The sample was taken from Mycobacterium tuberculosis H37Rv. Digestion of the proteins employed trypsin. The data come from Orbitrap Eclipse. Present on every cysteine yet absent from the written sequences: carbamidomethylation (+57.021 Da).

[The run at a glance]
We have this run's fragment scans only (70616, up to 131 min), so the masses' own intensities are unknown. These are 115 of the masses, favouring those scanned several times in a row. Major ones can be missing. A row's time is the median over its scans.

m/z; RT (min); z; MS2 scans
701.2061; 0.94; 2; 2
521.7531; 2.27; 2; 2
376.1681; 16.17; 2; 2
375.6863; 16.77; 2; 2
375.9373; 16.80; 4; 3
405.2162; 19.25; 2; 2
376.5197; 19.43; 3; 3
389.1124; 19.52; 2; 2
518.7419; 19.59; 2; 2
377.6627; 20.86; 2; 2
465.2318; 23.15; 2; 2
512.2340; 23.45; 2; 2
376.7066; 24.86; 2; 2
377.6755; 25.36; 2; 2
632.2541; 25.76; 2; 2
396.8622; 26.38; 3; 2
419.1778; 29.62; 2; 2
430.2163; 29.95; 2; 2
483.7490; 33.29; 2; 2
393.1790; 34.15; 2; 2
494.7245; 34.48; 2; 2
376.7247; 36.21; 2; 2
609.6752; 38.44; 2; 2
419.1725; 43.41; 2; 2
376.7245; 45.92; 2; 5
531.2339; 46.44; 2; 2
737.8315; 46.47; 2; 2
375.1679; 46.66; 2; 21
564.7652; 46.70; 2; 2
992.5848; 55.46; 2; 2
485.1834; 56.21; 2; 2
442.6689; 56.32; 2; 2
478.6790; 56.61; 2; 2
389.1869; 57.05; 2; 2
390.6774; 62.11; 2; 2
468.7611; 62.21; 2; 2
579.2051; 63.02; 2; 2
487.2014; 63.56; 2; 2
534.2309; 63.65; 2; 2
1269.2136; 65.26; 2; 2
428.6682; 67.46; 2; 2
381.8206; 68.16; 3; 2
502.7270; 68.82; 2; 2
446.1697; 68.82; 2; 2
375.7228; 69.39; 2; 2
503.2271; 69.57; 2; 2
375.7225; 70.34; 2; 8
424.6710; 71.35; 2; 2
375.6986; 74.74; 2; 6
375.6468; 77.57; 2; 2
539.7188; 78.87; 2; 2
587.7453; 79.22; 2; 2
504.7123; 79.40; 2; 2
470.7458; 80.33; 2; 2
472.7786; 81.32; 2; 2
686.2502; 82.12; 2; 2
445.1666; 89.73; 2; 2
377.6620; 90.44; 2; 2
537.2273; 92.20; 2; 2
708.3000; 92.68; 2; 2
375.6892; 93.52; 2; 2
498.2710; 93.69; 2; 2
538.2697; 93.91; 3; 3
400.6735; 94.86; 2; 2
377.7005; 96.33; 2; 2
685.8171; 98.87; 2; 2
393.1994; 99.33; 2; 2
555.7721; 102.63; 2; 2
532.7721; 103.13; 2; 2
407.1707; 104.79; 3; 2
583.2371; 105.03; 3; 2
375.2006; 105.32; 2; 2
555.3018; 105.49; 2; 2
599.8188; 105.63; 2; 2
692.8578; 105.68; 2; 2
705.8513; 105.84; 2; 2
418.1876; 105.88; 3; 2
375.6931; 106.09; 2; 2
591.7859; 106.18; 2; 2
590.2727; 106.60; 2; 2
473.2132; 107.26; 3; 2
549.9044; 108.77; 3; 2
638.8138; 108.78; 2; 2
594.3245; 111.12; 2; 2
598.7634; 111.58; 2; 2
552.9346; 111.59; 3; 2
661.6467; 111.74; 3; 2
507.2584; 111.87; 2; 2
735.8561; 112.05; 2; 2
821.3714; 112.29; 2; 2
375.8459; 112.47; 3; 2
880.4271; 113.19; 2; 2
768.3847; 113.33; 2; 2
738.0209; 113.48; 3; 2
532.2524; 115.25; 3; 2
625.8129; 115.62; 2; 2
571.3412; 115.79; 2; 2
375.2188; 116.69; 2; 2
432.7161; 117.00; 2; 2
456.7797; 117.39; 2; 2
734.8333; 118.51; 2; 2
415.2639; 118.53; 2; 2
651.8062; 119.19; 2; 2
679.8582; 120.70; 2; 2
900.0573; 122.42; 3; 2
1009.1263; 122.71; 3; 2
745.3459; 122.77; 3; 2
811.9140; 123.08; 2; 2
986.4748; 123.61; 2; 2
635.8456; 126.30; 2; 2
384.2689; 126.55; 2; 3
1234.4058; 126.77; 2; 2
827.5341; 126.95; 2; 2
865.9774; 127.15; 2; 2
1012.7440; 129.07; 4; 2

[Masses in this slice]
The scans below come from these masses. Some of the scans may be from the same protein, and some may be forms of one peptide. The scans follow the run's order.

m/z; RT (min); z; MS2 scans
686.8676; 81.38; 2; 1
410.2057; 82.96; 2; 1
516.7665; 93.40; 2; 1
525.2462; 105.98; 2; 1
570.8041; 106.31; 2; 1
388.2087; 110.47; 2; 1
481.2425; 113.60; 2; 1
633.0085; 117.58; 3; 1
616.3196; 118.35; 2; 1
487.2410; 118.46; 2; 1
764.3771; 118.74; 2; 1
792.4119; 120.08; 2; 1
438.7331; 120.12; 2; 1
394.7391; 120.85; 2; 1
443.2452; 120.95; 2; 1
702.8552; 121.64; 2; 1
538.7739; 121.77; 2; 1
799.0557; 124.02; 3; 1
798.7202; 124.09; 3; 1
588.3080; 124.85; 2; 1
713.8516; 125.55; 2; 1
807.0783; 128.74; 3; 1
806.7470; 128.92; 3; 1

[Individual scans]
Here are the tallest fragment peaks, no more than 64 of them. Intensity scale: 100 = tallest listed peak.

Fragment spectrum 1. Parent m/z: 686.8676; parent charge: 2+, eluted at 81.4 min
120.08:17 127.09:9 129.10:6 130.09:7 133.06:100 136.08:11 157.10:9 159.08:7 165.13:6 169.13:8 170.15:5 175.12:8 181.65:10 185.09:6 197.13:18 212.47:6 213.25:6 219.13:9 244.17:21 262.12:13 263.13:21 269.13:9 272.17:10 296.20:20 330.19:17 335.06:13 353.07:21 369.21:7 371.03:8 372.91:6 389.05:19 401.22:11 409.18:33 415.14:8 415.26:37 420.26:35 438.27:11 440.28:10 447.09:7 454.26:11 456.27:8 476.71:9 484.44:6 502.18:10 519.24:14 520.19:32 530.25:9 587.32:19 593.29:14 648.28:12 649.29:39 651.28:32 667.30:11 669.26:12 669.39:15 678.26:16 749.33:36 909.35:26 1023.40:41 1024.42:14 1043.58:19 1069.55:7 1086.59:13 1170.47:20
Matches: none found
Part of the spectrum fits: TTFNCTESCPR, charge 2, m/z 686.79; its peaks: y1 175.12, y2 272.17, y4 519.24, y5 648.28, y6 749.33, y7 909.35, y8 1023.40, y9 1170.47

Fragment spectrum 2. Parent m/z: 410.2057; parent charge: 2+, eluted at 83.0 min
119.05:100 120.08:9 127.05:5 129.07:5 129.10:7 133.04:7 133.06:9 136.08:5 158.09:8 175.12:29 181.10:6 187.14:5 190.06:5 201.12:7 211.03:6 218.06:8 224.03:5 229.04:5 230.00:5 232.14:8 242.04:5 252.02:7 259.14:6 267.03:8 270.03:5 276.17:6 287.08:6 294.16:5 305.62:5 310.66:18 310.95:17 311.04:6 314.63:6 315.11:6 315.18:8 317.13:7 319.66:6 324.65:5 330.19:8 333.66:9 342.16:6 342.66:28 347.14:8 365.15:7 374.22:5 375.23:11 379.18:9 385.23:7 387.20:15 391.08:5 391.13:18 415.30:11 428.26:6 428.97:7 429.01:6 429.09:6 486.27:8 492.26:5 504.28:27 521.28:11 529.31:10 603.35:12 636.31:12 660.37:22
Matches: {"EPTLM(ox)GR": 0.90}
From: Probable transcriptional regulatory protein (Possibly TetR-family) (Rv0144, P96821)
Annotation:
175.12 y1
529.31 y5-CH4SO
379.18 y3
158.09 y1-NH3
315.18 y3-CH4SO
232.14 y2
428.26 y4-CH4SO
492.26 y4
Probable second peptide in the scan: CGVEVTR, charge 2, m/z 410.70; its peaks: b2 218.06, y2 276.17, b3 317.13, y3 375.23, y4 504.28, y5 603.35, y6 660.37

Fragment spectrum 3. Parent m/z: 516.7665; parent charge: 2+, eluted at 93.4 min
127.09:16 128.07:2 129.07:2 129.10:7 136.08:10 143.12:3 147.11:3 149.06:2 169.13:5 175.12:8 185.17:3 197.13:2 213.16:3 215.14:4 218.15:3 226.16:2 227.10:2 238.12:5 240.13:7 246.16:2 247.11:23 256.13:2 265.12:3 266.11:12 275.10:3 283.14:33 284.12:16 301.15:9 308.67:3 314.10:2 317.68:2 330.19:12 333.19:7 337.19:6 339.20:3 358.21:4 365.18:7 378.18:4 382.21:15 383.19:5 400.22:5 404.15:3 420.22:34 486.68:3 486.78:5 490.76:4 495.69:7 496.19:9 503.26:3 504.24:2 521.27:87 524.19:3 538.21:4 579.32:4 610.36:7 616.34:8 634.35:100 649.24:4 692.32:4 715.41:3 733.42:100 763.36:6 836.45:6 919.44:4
Matches: {"IGVAACNTAR": 0.90}
From: Biotin-dependent 3-methylcrotonyl-coenzyme A carboxylase alpha1 subunit (accA1, P9WPQ3)
Annotation:
175.12 y1
763.36 y7
919.44 y9
692.32 y6
143.12 a2
246.16 y2

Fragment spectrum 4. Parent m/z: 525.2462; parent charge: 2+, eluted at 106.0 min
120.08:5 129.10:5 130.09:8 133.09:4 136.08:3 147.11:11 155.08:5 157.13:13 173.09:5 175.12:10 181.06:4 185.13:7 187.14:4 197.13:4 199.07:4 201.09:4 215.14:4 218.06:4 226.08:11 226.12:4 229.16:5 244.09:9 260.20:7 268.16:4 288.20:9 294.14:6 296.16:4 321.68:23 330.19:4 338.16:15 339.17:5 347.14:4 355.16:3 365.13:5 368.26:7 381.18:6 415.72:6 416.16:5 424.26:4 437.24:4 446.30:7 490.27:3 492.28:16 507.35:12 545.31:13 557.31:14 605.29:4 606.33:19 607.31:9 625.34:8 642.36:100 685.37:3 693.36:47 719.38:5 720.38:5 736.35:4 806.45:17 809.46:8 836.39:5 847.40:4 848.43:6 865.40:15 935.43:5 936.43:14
Matches: {"CGFQPGEVR": 0.90}
From: Conserved membrane protein (Rv1132, O06583)
Annotation:
557.31 y5
175.12 y1
365.13 b3
120.08 imm(F)
218.06 b2
Probable second peptide in the scan: LAEEDPTFK, charge 2, m/z 525.26; its peaks: y1 147.11, b2 185.13, y4 492.28, y5 607.31, y6 736.35, y7 865.40, y8 936.43

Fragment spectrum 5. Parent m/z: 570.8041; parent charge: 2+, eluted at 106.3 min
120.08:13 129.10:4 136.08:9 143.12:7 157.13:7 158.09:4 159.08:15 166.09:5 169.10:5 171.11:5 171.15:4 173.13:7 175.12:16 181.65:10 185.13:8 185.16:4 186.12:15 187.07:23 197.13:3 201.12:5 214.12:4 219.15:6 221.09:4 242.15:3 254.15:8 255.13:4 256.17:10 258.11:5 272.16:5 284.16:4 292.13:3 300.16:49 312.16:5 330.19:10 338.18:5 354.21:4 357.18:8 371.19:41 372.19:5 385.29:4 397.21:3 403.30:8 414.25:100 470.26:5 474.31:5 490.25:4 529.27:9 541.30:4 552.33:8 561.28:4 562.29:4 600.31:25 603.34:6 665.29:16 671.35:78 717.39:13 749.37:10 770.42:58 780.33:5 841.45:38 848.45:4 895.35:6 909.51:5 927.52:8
Matches: {"DALAVAADPAAR": 0.99}
From: L-asparaginase (ansA, P9WPX5)
Annotation:
414.25 y4
671.35 y7
770.42 y8
300.16 b3
371.19 b4
841.45 y9
600.31 y6
187.07 b2
175.12 y1
159.08 a2
256.17 internal ALA
529.27 y5
185.13 internal AL
357.18 internal VAAD
143.12 internal AV-CO
157.13 internal AL-CO
171.11 internal AV
258.11 internal AAD
470.26 b5
169.10 internal PA
272.16 a3
562.29 precursor-NH3²⁺
541.30 b6
158.09 y1-NH3
242.15 internal AVA

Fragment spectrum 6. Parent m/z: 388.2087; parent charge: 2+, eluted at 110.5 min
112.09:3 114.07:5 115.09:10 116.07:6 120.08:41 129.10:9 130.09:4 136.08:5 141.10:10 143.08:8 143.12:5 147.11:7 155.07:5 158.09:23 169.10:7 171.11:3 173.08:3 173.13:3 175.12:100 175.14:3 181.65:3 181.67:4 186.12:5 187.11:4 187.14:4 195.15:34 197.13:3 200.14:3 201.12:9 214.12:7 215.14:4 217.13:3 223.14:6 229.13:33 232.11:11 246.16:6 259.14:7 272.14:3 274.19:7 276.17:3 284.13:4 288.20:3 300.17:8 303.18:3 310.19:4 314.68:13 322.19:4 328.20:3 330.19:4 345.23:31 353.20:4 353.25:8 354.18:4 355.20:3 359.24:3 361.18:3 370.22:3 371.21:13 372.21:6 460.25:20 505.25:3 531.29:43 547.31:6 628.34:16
Matches: {"FPADVAR": 0.99}
From: Precorrin-8X methylmutase (cobH, P9WP87)
Annotation:
175.12 y1
531.29 y5
120.08 imm(F)
229.13 y2-NH3
345.23 y3
158.09 y1-NH3
460.25 y4
628.34 y6
314.68 y6²⁺
141.10 internal PA-CO
169.10 internal PA
246.16 y2
143.12 internal VA-CO
284.13 internal PAD
112.09 imm(R-NH3)
328.20 y3-NH3
217.13 a2
171.11 internal VA

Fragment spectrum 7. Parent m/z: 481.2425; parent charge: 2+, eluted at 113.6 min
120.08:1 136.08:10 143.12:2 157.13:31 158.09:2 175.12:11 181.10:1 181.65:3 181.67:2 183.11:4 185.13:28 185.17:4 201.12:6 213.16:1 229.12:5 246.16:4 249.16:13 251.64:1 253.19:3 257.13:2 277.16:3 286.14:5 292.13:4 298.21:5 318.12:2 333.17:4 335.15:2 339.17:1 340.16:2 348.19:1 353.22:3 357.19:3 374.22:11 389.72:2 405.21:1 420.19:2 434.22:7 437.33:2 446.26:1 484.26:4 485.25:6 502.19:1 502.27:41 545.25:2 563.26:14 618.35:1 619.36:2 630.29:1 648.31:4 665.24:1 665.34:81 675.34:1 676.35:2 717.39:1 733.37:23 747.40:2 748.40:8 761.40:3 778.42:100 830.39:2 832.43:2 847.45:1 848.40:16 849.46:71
Matches: {"LDGLEVCR": 0.99}
From: Response regulator MprA (mprA, P9WGM9)
Annotation:
733.37 y6
848.40 y7
563.26 y4
175.12 y1
434.22 y3
201.12 a2
286.14 b3
229.12 b2
318.12 y2-NH3
335.15 y2
676.35 y5
830.39 y7-H2O
545.25 y4-H2O
158.09 y1-NH3
Probable second peptide in the scan: IALYQQAR, charge 2, m/z 481.77; its peaks: b2 185.13, y2 246.16, b3 298.21, y3 374.22, y4 502.27, y5 665.34, b6 717.39, y6 778.42, y7 849.46

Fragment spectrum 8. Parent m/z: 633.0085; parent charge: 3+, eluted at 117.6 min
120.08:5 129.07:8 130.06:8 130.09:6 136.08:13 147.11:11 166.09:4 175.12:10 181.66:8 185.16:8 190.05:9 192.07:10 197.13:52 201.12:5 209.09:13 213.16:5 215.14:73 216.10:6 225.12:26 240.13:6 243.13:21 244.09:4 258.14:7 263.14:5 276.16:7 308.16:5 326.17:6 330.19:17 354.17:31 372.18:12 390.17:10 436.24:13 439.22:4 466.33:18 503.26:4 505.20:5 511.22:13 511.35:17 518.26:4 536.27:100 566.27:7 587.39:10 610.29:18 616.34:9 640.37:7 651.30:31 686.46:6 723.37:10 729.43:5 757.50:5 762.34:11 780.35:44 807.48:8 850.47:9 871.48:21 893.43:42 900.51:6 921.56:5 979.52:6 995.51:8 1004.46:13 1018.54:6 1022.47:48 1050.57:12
Matches: {"LVADLQVESAPAQM(ox)PALK": 0.60}
From: Uncharacterized protein Rv0048c (Rv0048c, P9WM87) (or a close relative), if the peptide is right
Annotation:
871.48 y8
436.24 y8²⁺
147.11 y1
850.47 b8-H2O
807.48 y8-CH4SO
185.16 a2
640.37 b6
130.09 y1-NH3
213.16 b2
Probable second peptide in the scan: EIELEDPYEK, charge 2, m/z 632.80; its peaks: b2 243.13, y2 276.16, b3 372.18, y3 439.22, y4 536.27, y5 651.30, y6 780.35, y7 893.43, y8 1022.47

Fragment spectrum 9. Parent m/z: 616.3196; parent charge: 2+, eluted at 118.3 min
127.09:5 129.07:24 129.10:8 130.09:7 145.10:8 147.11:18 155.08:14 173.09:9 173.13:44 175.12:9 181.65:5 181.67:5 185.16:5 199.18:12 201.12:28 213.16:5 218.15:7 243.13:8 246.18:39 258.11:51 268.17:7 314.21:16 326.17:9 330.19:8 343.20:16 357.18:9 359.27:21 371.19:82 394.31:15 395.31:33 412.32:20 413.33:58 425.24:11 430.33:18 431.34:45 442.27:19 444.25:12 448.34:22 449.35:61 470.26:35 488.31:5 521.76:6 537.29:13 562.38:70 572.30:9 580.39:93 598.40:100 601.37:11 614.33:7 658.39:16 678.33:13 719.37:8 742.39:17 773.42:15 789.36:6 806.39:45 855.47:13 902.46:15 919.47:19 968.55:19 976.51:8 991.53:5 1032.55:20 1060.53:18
Matches: {"GTPGLSFGAPEAK": 0.90}
From: Probable acyl-CoA dehydrogenase FadE9 (fadE9, I6Y4R2)
Annotation:
201.12 y2-NH3
147.11 y1
902.46 y9-NH3
537.29 y11²⁺
444.25 y4
572.30 y6
129.10 y1-H2O
976.51 y10
719.37 y7
130.09 y1-NH3
218.15 y2
Probable second peptide in the scan: ATGTEDGPPFIK, charge 2, m/z 616.81; its peaks: b2 173.09, y5 601.37, y6 658.39, y7 773.42, y10 1060.53

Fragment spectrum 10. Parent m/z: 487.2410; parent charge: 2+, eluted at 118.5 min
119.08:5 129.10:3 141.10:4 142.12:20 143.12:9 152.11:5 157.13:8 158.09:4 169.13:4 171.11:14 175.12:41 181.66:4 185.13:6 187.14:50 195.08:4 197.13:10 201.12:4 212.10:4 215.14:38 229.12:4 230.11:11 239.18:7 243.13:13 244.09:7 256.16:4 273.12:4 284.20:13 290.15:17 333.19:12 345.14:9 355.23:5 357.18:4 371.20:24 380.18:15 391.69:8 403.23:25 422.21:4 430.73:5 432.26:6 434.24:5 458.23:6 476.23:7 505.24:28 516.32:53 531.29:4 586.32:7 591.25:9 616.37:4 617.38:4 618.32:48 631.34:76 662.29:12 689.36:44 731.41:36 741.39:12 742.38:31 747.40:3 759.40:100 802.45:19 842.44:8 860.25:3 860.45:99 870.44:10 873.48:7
Matches: {"LTPADWDR": 0.99}
From: L-asparaginase (ansA, P9WPX5)
Annotation:
187.14 a2
175.12 y1
215.14 b2
290.15 y2
380.18 y6²⁺
284.20 a3
662.29 y5
197.13 b2-H2O
591.25 y4
476.23 y3
273.12 y2-NH3
158.09 y1-NH3
Probable second peptide in the scan: VAIALGDSAR, charge 2, m/z 486.78; its peaks: b2 171.11, y3 333.19, b4 355.23, y5 505.24, y6 618.32, y7 689.36, y8 802.45, y9 873.48

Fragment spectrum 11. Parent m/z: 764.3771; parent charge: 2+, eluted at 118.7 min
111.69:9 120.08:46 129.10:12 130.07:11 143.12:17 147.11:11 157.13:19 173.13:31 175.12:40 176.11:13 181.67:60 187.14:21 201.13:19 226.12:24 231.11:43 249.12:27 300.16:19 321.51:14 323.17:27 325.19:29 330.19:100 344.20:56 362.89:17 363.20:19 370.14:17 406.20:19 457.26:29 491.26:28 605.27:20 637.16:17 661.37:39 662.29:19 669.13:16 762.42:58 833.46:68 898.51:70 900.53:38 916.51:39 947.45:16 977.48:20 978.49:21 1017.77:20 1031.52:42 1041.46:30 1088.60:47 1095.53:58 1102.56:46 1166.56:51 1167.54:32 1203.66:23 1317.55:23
Matches: {"FTLADM(ox)ATGLQTSR": 0.99}
From: Probable acyl-CoA dehydrogenase FadE9 (fadE9, I6Y4R2)
Annotation:
833.46 y8
762.42 y7
1095.53 y10
344.20 b3-H2O
1166.56 y11
120.08 imm(F)
1102.56 y11-CH4SO
231.11 b2-H2O
1031.52 y10-CH4SO
175.12 y1
661.37 y6
491.26 y4
249.12 b2
300.16 internal LAD
363.20 y3

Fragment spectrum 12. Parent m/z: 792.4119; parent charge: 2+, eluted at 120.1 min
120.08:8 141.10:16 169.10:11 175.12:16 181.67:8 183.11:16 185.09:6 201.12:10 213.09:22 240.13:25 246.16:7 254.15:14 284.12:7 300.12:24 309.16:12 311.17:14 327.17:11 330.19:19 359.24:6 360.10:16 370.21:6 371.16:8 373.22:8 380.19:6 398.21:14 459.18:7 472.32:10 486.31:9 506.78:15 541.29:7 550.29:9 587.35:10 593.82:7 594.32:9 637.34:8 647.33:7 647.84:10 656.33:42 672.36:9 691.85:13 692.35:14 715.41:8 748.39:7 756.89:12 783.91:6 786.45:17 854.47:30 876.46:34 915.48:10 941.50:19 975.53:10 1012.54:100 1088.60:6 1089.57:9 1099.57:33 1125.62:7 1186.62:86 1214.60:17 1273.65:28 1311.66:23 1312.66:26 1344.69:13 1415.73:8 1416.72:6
Matches: {"APAASPNVGFGELPTR": 0.99}
From: Putative lipoprotein LppW (lppW, P9WK67)
Annotation:
1186.62 y11
876.46 y8
1273.65 y12
240.13 b3
175.12 y1
141.10 a2
311.17 b4
398.21 b5
1344.69 y13
756.89 y15²⁺
169.10 b2
327.17 internal PAAS
975.53 y9
672.36 y6
1089.57 y10
486.31 y4
594.32 y11²⁺ M+1
120.08 imm(F)
1415.73 y14
373.22 y3
637.34 y12²⁺
593.82 y11²⁺
783.91 precursor-NH3²⁺
370.21 a5
380.19 b5-H2O
Probable second peptide in the scan: LSAPDSPEAQDLLAR, charge 2, m/z 791.91; its peaks: b2 201.12, y2 246.16, y3 359.24, y4 472.32, y5 587.35, y6 715.41, y7 786.45, y8 915.48, y9 1012.54, y10 1099.57, y11 1214.60, y12 1311.66

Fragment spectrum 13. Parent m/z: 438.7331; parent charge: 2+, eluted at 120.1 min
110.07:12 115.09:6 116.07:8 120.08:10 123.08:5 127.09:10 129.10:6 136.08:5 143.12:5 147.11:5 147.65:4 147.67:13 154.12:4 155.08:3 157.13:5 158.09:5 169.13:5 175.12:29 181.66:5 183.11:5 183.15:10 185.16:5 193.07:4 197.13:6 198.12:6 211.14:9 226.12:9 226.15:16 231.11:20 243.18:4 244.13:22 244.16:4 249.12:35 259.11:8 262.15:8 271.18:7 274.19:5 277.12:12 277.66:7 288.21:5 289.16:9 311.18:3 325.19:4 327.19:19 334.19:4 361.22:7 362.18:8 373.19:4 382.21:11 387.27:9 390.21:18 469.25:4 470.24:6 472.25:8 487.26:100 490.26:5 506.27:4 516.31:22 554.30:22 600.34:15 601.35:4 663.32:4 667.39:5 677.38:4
Matches: {"EFLPTGGR": 0.99}
From: Biotin-dependent 3-methylcrotonyl-coenzyme A carboxylase alpha1 subunit (accA1, P9WPQ3)
Annotation:
487.26 b4
249.12 a2
175.12 y1
244.13 y5²⁺
390.21 b3
600.34 y6
277.12 b2
120.08 imm(F)
183.15 internal LP-CO
289.16 y3
211.14 internal LP
259.11 b2-H2O
470.24 y5-NH3
158.09 y1-NH3
469.25 b4-H2O
373.19 y4-NH3

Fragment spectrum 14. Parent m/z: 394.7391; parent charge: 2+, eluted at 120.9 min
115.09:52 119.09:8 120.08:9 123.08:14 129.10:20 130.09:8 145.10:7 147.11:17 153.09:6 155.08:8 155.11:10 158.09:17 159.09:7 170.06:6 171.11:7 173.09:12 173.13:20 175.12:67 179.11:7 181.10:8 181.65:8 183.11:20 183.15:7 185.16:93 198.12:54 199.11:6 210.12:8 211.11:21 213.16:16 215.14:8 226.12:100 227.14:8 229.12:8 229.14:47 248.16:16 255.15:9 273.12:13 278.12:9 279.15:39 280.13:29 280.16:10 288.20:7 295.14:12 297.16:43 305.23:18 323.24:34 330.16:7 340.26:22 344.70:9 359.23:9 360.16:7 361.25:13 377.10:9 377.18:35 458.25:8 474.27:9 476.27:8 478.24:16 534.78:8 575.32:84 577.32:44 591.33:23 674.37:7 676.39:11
Matches: no peptide assigned

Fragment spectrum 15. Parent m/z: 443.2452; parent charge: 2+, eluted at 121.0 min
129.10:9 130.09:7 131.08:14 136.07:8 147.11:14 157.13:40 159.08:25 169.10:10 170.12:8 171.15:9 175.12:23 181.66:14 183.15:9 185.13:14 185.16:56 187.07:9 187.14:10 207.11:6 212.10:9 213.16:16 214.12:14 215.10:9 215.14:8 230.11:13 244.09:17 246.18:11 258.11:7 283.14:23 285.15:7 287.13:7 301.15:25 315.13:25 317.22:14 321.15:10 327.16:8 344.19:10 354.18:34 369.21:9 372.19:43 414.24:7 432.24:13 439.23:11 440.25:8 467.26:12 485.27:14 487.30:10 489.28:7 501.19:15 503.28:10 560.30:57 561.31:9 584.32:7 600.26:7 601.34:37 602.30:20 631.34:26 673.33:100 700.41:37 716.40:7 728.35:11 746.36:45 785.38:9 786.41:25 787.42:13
Matches: {"VLAYTYR": 0.99}
From: Uncharacterized protein Rv0048c (Rv0048c, P9WM87) (or a close relative)
Annotation:
673.33 y5
185.16 a2
786.41 y6
175.12 y1
602.30 y4
213.16 b2
439.23 y3
321.15 y2-NH3
136.07 imm(Y)
Probable second peptide in the scan: SAAAALVDAGADAVK, charge 3, m/z 443.90; its peaks: y1 147.11, b2 159.08, b3 230.11, y2 246.18, b4 301.15, y3 317.22, b5 372.19, y4 432.24, b6 485.27, y5 503.28, y6 560.30, y7 631.34, y8 746.36

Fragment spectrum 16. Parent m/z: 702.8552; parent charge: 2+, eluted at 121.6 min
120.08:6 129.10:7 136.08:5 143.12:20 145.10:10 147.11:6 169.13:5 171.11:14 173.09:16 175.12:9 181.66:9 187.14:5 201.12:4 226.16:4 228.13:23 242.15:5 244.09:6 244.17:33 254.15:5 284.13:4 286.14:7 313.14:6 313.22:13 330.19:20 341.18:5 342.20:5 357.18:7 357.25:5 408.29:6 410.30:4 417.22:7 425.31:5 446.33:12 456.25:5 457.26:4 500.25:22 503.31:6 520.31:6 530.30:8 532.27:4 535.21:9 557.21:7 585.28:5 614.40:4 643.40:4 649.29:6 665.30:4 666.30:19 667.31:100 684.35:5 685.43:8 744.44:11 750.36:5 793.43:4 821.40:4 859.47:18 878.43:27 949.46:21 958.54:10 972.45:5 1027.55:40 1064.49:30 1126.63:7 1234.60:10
Matches: {"VAGLDAGADDYLPK": 0.99}
From: Response regulator MprA (mprA, P9WGM9)
Annotation:
244.17 y2
1064.49 y10
878.43 y8
228.13 b3
949.46 y9
143.12 a2
171.11 b2
1234.60 y12
357.18 internal AGLD
129.10 y1-H2O
286.14 internal GLD
520.31 y4
244.09 internal DAG
147.11 y1
136.08 imm(Y)
242.15 internal AGL
750.36 y6
456.25 b5
357.25 y3
821.40 y7
226.16 y2-H2O

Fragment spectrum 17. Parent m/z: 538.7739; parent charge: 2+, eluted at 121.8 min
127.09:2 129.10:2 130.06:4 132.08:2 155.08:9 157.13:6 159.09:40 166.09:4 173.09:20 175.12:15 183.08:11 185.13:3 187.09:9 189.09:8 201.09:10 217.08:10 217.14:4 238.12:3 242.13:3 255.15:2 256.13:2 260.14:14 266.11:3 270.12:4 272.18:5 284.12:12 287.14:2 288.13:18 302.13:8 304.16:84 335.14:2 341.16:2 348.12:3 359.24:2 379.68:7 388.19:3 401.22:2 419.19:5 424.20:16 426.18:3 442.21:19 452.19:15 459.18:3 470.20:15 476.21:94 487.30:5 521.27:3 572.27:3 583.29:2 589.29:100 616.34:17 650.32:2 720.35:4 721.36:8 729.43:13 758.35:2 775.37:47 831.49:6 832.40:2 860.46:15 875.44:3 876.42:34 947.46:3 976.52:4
Matches: {"SEMIEQALR": 0.90}
From: Antitoxin Rv0298 (Rv0298, P9WJ09)
Annotation:
616.34 y5
175.12 y1
860.46 y7
729.43 y6
217.08 b2
189.09 a2
487.30 y4
348.12 b3
359.24 y3
Probable second peptide in the scan: EATWLGDER, charge 2, m/z 538.75; its peaks: b2 201.09, b3 302.13, y2 304.16, y3 419.19, y4 476.21, y5 589.29, y6 775.37, y7 876.42, y8 947.46

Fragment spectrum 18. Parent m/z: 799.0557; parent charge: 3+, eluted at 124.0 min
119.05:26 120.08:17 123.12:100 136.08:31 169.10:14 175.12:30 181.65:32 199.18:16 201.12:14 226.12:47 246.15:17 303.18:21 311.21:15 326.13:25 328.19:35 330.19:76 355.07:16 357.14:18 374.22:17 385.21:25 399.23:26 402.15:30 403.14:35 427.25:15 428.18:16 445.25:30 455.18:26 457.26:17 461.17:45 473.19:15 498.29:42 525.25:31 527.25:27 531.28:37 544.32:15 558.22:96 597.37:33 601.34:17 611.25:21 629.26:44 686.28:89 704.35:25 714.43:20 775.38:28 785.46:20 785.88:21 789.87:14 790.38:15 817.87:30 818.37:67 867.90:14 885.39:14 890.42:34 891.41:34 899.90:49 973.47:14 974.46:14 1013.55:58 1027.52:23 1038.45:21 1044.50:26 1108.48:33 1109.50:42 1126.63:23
Matches: {"VDIVAVYPGSDAVAM(ox)DACVAAGAR as its M+1 isotope": 0.99}
From: L-asparaginase (ansA, P9WPX5)
Annotation:
818.37 y17²⁺ M+1
498.29 b5
328.19 b3
891.41 y9 M+1
890.42 y9
1108.48 y11
597.37 b6
136.08 imm(Y)
175.12 y1
817.87 y17²⁺
445.25 y5
775.38 y8
527.25 internal PGSDAV
1044.50 y11-CH4SO
399.23 internal DIVA
704.35 y7
303.18 y3
357.14 internal PGSD
374.22 y4
246.15 y2
428.18 internal PGSDA
427.25 b4
544.32 y6

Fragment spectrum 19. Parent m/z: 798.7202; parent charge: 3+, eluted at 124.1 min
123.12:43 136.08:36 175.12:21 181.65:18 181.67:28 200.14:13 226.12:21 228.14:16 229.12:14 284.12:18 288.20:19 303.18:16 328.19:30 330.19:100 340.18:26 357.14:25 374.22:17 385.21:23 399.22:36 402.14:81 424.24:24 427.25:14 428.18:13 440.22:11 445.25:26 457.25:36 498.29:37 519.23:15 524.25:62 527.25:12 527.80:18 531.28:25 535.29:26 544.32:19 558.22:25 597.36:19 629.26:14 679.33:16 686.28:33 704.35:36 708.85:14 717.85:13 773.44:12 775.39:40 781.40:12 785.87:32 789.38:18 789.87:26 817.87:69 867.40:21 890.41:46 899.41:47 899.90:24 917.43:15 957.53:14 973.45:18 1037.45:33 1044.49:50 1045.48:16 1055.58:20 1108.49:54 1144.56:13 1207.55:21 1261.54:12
Matches: {"VDIVAVYPGSDAVAM(ox)DACVAAGAR": 0.99}
From: L-asparaginase (ansA, P9WPX5)
Annotation:
817.87 y17²⁺
1108.49 y11
1044.49 y11-CH4SO
899.41 y18²⁺
890.41 y9
775.39 y8
498.29 b5
399.22 internal DIVA
136.08 imm(Y)
704.35 y7
1037.45 y10
785.87 y17-CH4SO²⁺
328.19 b3
445.25 y5
357.14 internal PGSD
175.12 y1
1207.55 y12
867.40 y18-CH4SO²⁺
544.32 y6
597.36 b6
973.45 y10-CH4SO
374.22 y4
303.18 y3
519.23 y10²⁺
428.18 internal PGSDA
527.25 internal PGSDAV

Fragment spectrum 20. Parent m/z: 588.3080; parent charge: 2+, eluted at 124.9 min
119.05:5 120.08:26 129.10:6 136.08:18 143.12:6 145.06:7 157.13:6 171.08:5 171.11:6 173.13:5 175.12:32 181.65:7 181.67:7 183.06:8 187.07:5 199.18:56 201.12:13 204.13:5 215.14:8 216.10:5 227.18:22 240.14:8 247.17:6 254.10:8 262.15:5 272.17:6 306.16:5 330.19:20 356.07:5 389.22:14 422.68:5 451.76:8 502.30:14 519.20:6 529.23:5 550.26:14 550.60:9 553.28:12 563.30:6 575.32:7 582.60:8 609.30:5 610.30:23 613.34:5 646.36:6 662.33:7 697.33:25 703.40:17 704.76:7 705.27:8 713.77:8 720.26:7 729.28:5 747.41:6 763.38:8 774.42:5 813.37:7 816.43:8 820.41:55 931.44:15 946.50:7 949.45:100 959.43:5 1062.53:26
Matches: {"ILEGTNEIMR": 0.99}
From: Probable acyl-CoA dehydrogenase FadE9 (fadE9, I6Y4R2)
Annotation:
949.45 y8
199.18 a2
820.41 y7
175.12 y1
1062.53 y9
227.18 b2
931.44 y8-H2O
763.38 y6
662.33 y5
216.10 internal TN
306.16 y2
187.07 internal EG

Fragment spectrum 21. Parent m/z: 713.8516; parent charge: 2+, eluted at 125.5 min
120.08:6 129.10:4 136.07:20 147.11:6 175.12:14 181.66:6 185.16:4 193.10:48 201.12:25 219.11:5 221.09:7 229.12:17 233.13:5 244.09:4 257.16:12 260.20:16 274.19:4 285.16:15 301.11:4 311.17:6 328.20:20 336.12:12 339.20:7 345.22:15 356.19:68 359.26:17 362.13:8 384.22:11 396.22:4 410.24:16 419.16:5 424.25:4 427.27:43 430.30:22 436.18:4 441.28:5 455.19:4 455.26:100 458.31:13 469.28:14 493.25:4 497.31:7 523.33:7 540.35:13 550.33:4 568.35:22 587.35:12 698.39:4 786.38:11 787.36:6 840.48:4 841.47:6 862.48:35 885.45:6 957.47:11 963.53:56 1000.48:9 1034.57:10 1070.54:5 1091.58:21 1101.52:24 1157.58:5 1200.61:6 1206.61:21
Matches: {"GYDGATFQEIAVR": 0.99}
From: Probable transcriptional regulatory protein (Possibly TetR-family) (Rv0144, P96821)
Annotation:
963.53 y8
193.10 a2
862.48 y7
1091.58 y10
1206.61 y11
328.20 y3-NH3
136.07 imm(Y)
345.22 y3
175.12 y1
458.31 y4
257.16 y2-NH3
587.35 y5
336.12 b3
1034.57 y9
221.09 b2
120.08 imm(F)
441.28 y4-NH3
244.09 internal DGA
274.19 y2
698.39 y6-NH3

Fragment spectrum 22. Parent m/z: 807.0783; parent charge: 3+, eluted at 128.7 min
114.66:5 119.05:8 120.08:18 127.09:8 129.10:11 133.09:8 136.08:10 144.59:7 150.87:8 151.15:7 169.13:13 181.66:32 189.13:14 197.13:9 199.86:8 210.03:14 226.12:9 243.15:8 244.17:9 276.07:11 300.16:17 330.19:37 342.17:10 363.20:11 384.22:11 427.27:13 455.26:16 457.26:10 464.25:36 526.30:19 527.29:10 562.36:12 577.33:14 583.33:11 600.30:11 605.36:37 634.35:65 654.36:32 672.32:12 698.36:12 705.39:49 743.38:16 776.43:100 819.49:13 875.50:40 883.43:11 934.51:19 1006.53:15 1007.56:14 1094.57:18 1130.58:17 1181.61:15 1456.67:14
Matches: {"AGAALAAGAPVLCDSSMVAAGITTSR as its M+1 isotope": 0.99}
From: Precorrin-8X methylmutase (cobH, P9WP87)
Annotation:
776.43 y8
634.35 y6
705.39 y7
875.50 y9
464.25 y4
654.36 b9
526.30 b7
455.26 b6
1006.53 y10
577.33 y5
427.27 a6
169.13 internal PV-CO
363.20 y3
583.33 b8
276.07 internal CD
384.22 b5
197.13 internal PV
226.12 internal GAP

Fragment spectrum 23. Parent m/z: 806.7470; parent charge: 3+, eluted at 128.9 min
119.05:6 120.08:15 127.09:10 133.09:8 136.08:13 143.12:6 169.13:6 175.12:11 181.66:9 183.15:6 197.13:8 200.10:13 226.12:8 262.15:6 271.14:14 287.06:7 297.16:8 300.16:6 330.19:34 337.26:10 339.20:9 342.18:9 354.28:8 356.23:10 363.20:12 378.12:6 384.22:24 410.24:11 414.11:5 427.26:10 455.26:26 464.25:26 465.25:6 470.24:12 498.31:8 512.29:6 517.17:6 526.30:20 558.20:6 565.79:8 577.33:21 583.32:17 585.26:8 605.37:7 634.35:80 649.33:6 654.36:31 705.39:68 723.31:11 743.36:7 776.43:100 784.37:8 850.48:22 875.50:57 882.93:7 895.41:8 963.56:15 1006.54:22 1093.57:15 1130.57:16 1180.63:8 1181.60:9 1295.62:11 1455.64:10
Matches: {"AGAALAAGAPVLCDSSMVAAGITTSR": 0.90}
From: Precorrin-8X methylmutase (cobH, P9WP87)
Annotation:
776.43 y8
634.35 y6
705.39 y7
875.50 y9
654.36 b9
464.25 y4
455.26 b6
384.22 b5
850.48 b11
1006.54 y10
577.33 y5
526.30 b7
583.32 b8
1093.57 y11
963.56 b12
271.14 b4
200.10 b3
363.20 y3
1295.62 y13
175.12 y1
356.23 a5
197.13 internal PV
226.12 internal GAP
297.16 internal AGAP
882.93 y17²⁺
169.13 internal PV-CO
262.15 y2

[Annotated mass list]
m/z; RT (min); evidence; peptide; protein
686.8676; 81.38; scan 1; unassigned; -
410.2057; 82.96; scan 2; EPTLM(ox)GR; Probable transcriptional regulatory protein (Possibly TetR-family) (P96821)
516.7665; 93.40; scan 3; IGVAACNTAR; accA1
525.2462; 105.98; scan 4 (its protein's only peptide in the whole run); CGFQPGEVR; Conserved membrane protein (O06583) (rests on one peptide)
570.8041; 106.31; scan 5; DALAVAADPAAR; ansA
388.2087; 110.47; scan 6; FPADVAR; cobH
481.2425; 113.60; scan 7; LDGLEVCR; mprA
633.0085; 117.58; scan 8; LVADLQVESAPAQM(ox)PALK (uncertain); Rv0048c (or a close relative), if the peptide is right
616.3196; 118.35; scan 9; GTPGLSFGAPEAK; fadE9
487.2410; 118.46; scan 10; LTPADWDR; ansA
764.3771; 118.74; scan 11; FTLADM(ox)ATGLQTSR; fadE9
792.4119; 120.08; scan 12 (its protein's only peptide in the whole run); APAASPNVGFGELPTR; lppW (rests on one peptide)
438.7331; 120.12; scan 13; EFLPTGGR; accA1
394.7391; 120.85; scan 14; unassigned; -
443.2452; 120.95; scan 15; VLAYTYR; Rv0048c (or a close relative)
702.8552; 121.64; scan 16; VAGLDAGADDYLPK; mprA
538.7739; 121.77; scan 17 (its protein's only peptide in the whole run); SEMIEQALR; Rv0298 (rests on one peptide)
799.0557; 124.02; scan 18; VDIVAVYPGSDAVAM(ox)DACVAAGAR as its M+1 isotope; ansA
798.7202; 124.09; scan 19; VDIVAVYPGSDAVAM(ox)DACVAAGAR; ansA
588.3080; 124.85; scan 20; ILEGTNEIMR; fadE9
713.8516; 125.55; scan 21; GYDGATFQEIAVR; Probable transcriptional regulatory protein (Possibly TetR-family) (P96821)
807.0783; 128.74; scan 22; AGAALAAGAPVLCDSSMVAAGITTSR as its M+1 isotope; cobH
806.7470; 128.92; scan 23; AGAALAAGAPVLCDSSMVAAGITTSR; cobH

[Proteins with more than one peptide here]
- Scans 2 and 21: 2 peptides of Probable transcriptional regulatory protein (Possibly TetR-family) (Rv0144, P96821). These scans cover residues 105-117 and 158-164 of its 280 residues.
- Scans 3 and 13: 2 peptides of Biotin-dependent 3-methylcrotonyl-coenzyme A carboxylase alpha1 subunit (accA1, P9WPQ3). These scans cover residues 255-264 and 349-356 of its 654 residues.
- Scans 5, 10, 18 and 19: 3 peptides of L-asparaginase (ansA, P9WPX5). These scans cover residues 55-62, 126-137 and 200-223 of its 315 residues.
- Scans 6, 22 and 23: 2 peptides of Precorrin-8X methylmutase (cobH, P9WP87). These scans cover residues 28-34 and 62-87 of its 208 residues.
- Scans 7 and 16: 2 peptides of Response regulator MprA (mprA, P9WGM9). These scans cover residues 59-66 and 90-103 of its 230 residues.
- Scans 9, 11 and 20: 3 peptides of Probable acyl-CoA dehydrogenase FadE9 (fadE9, I6Y4R2). These scans cover residues 190-202, 287-300 and 366-375 of its 390 residues.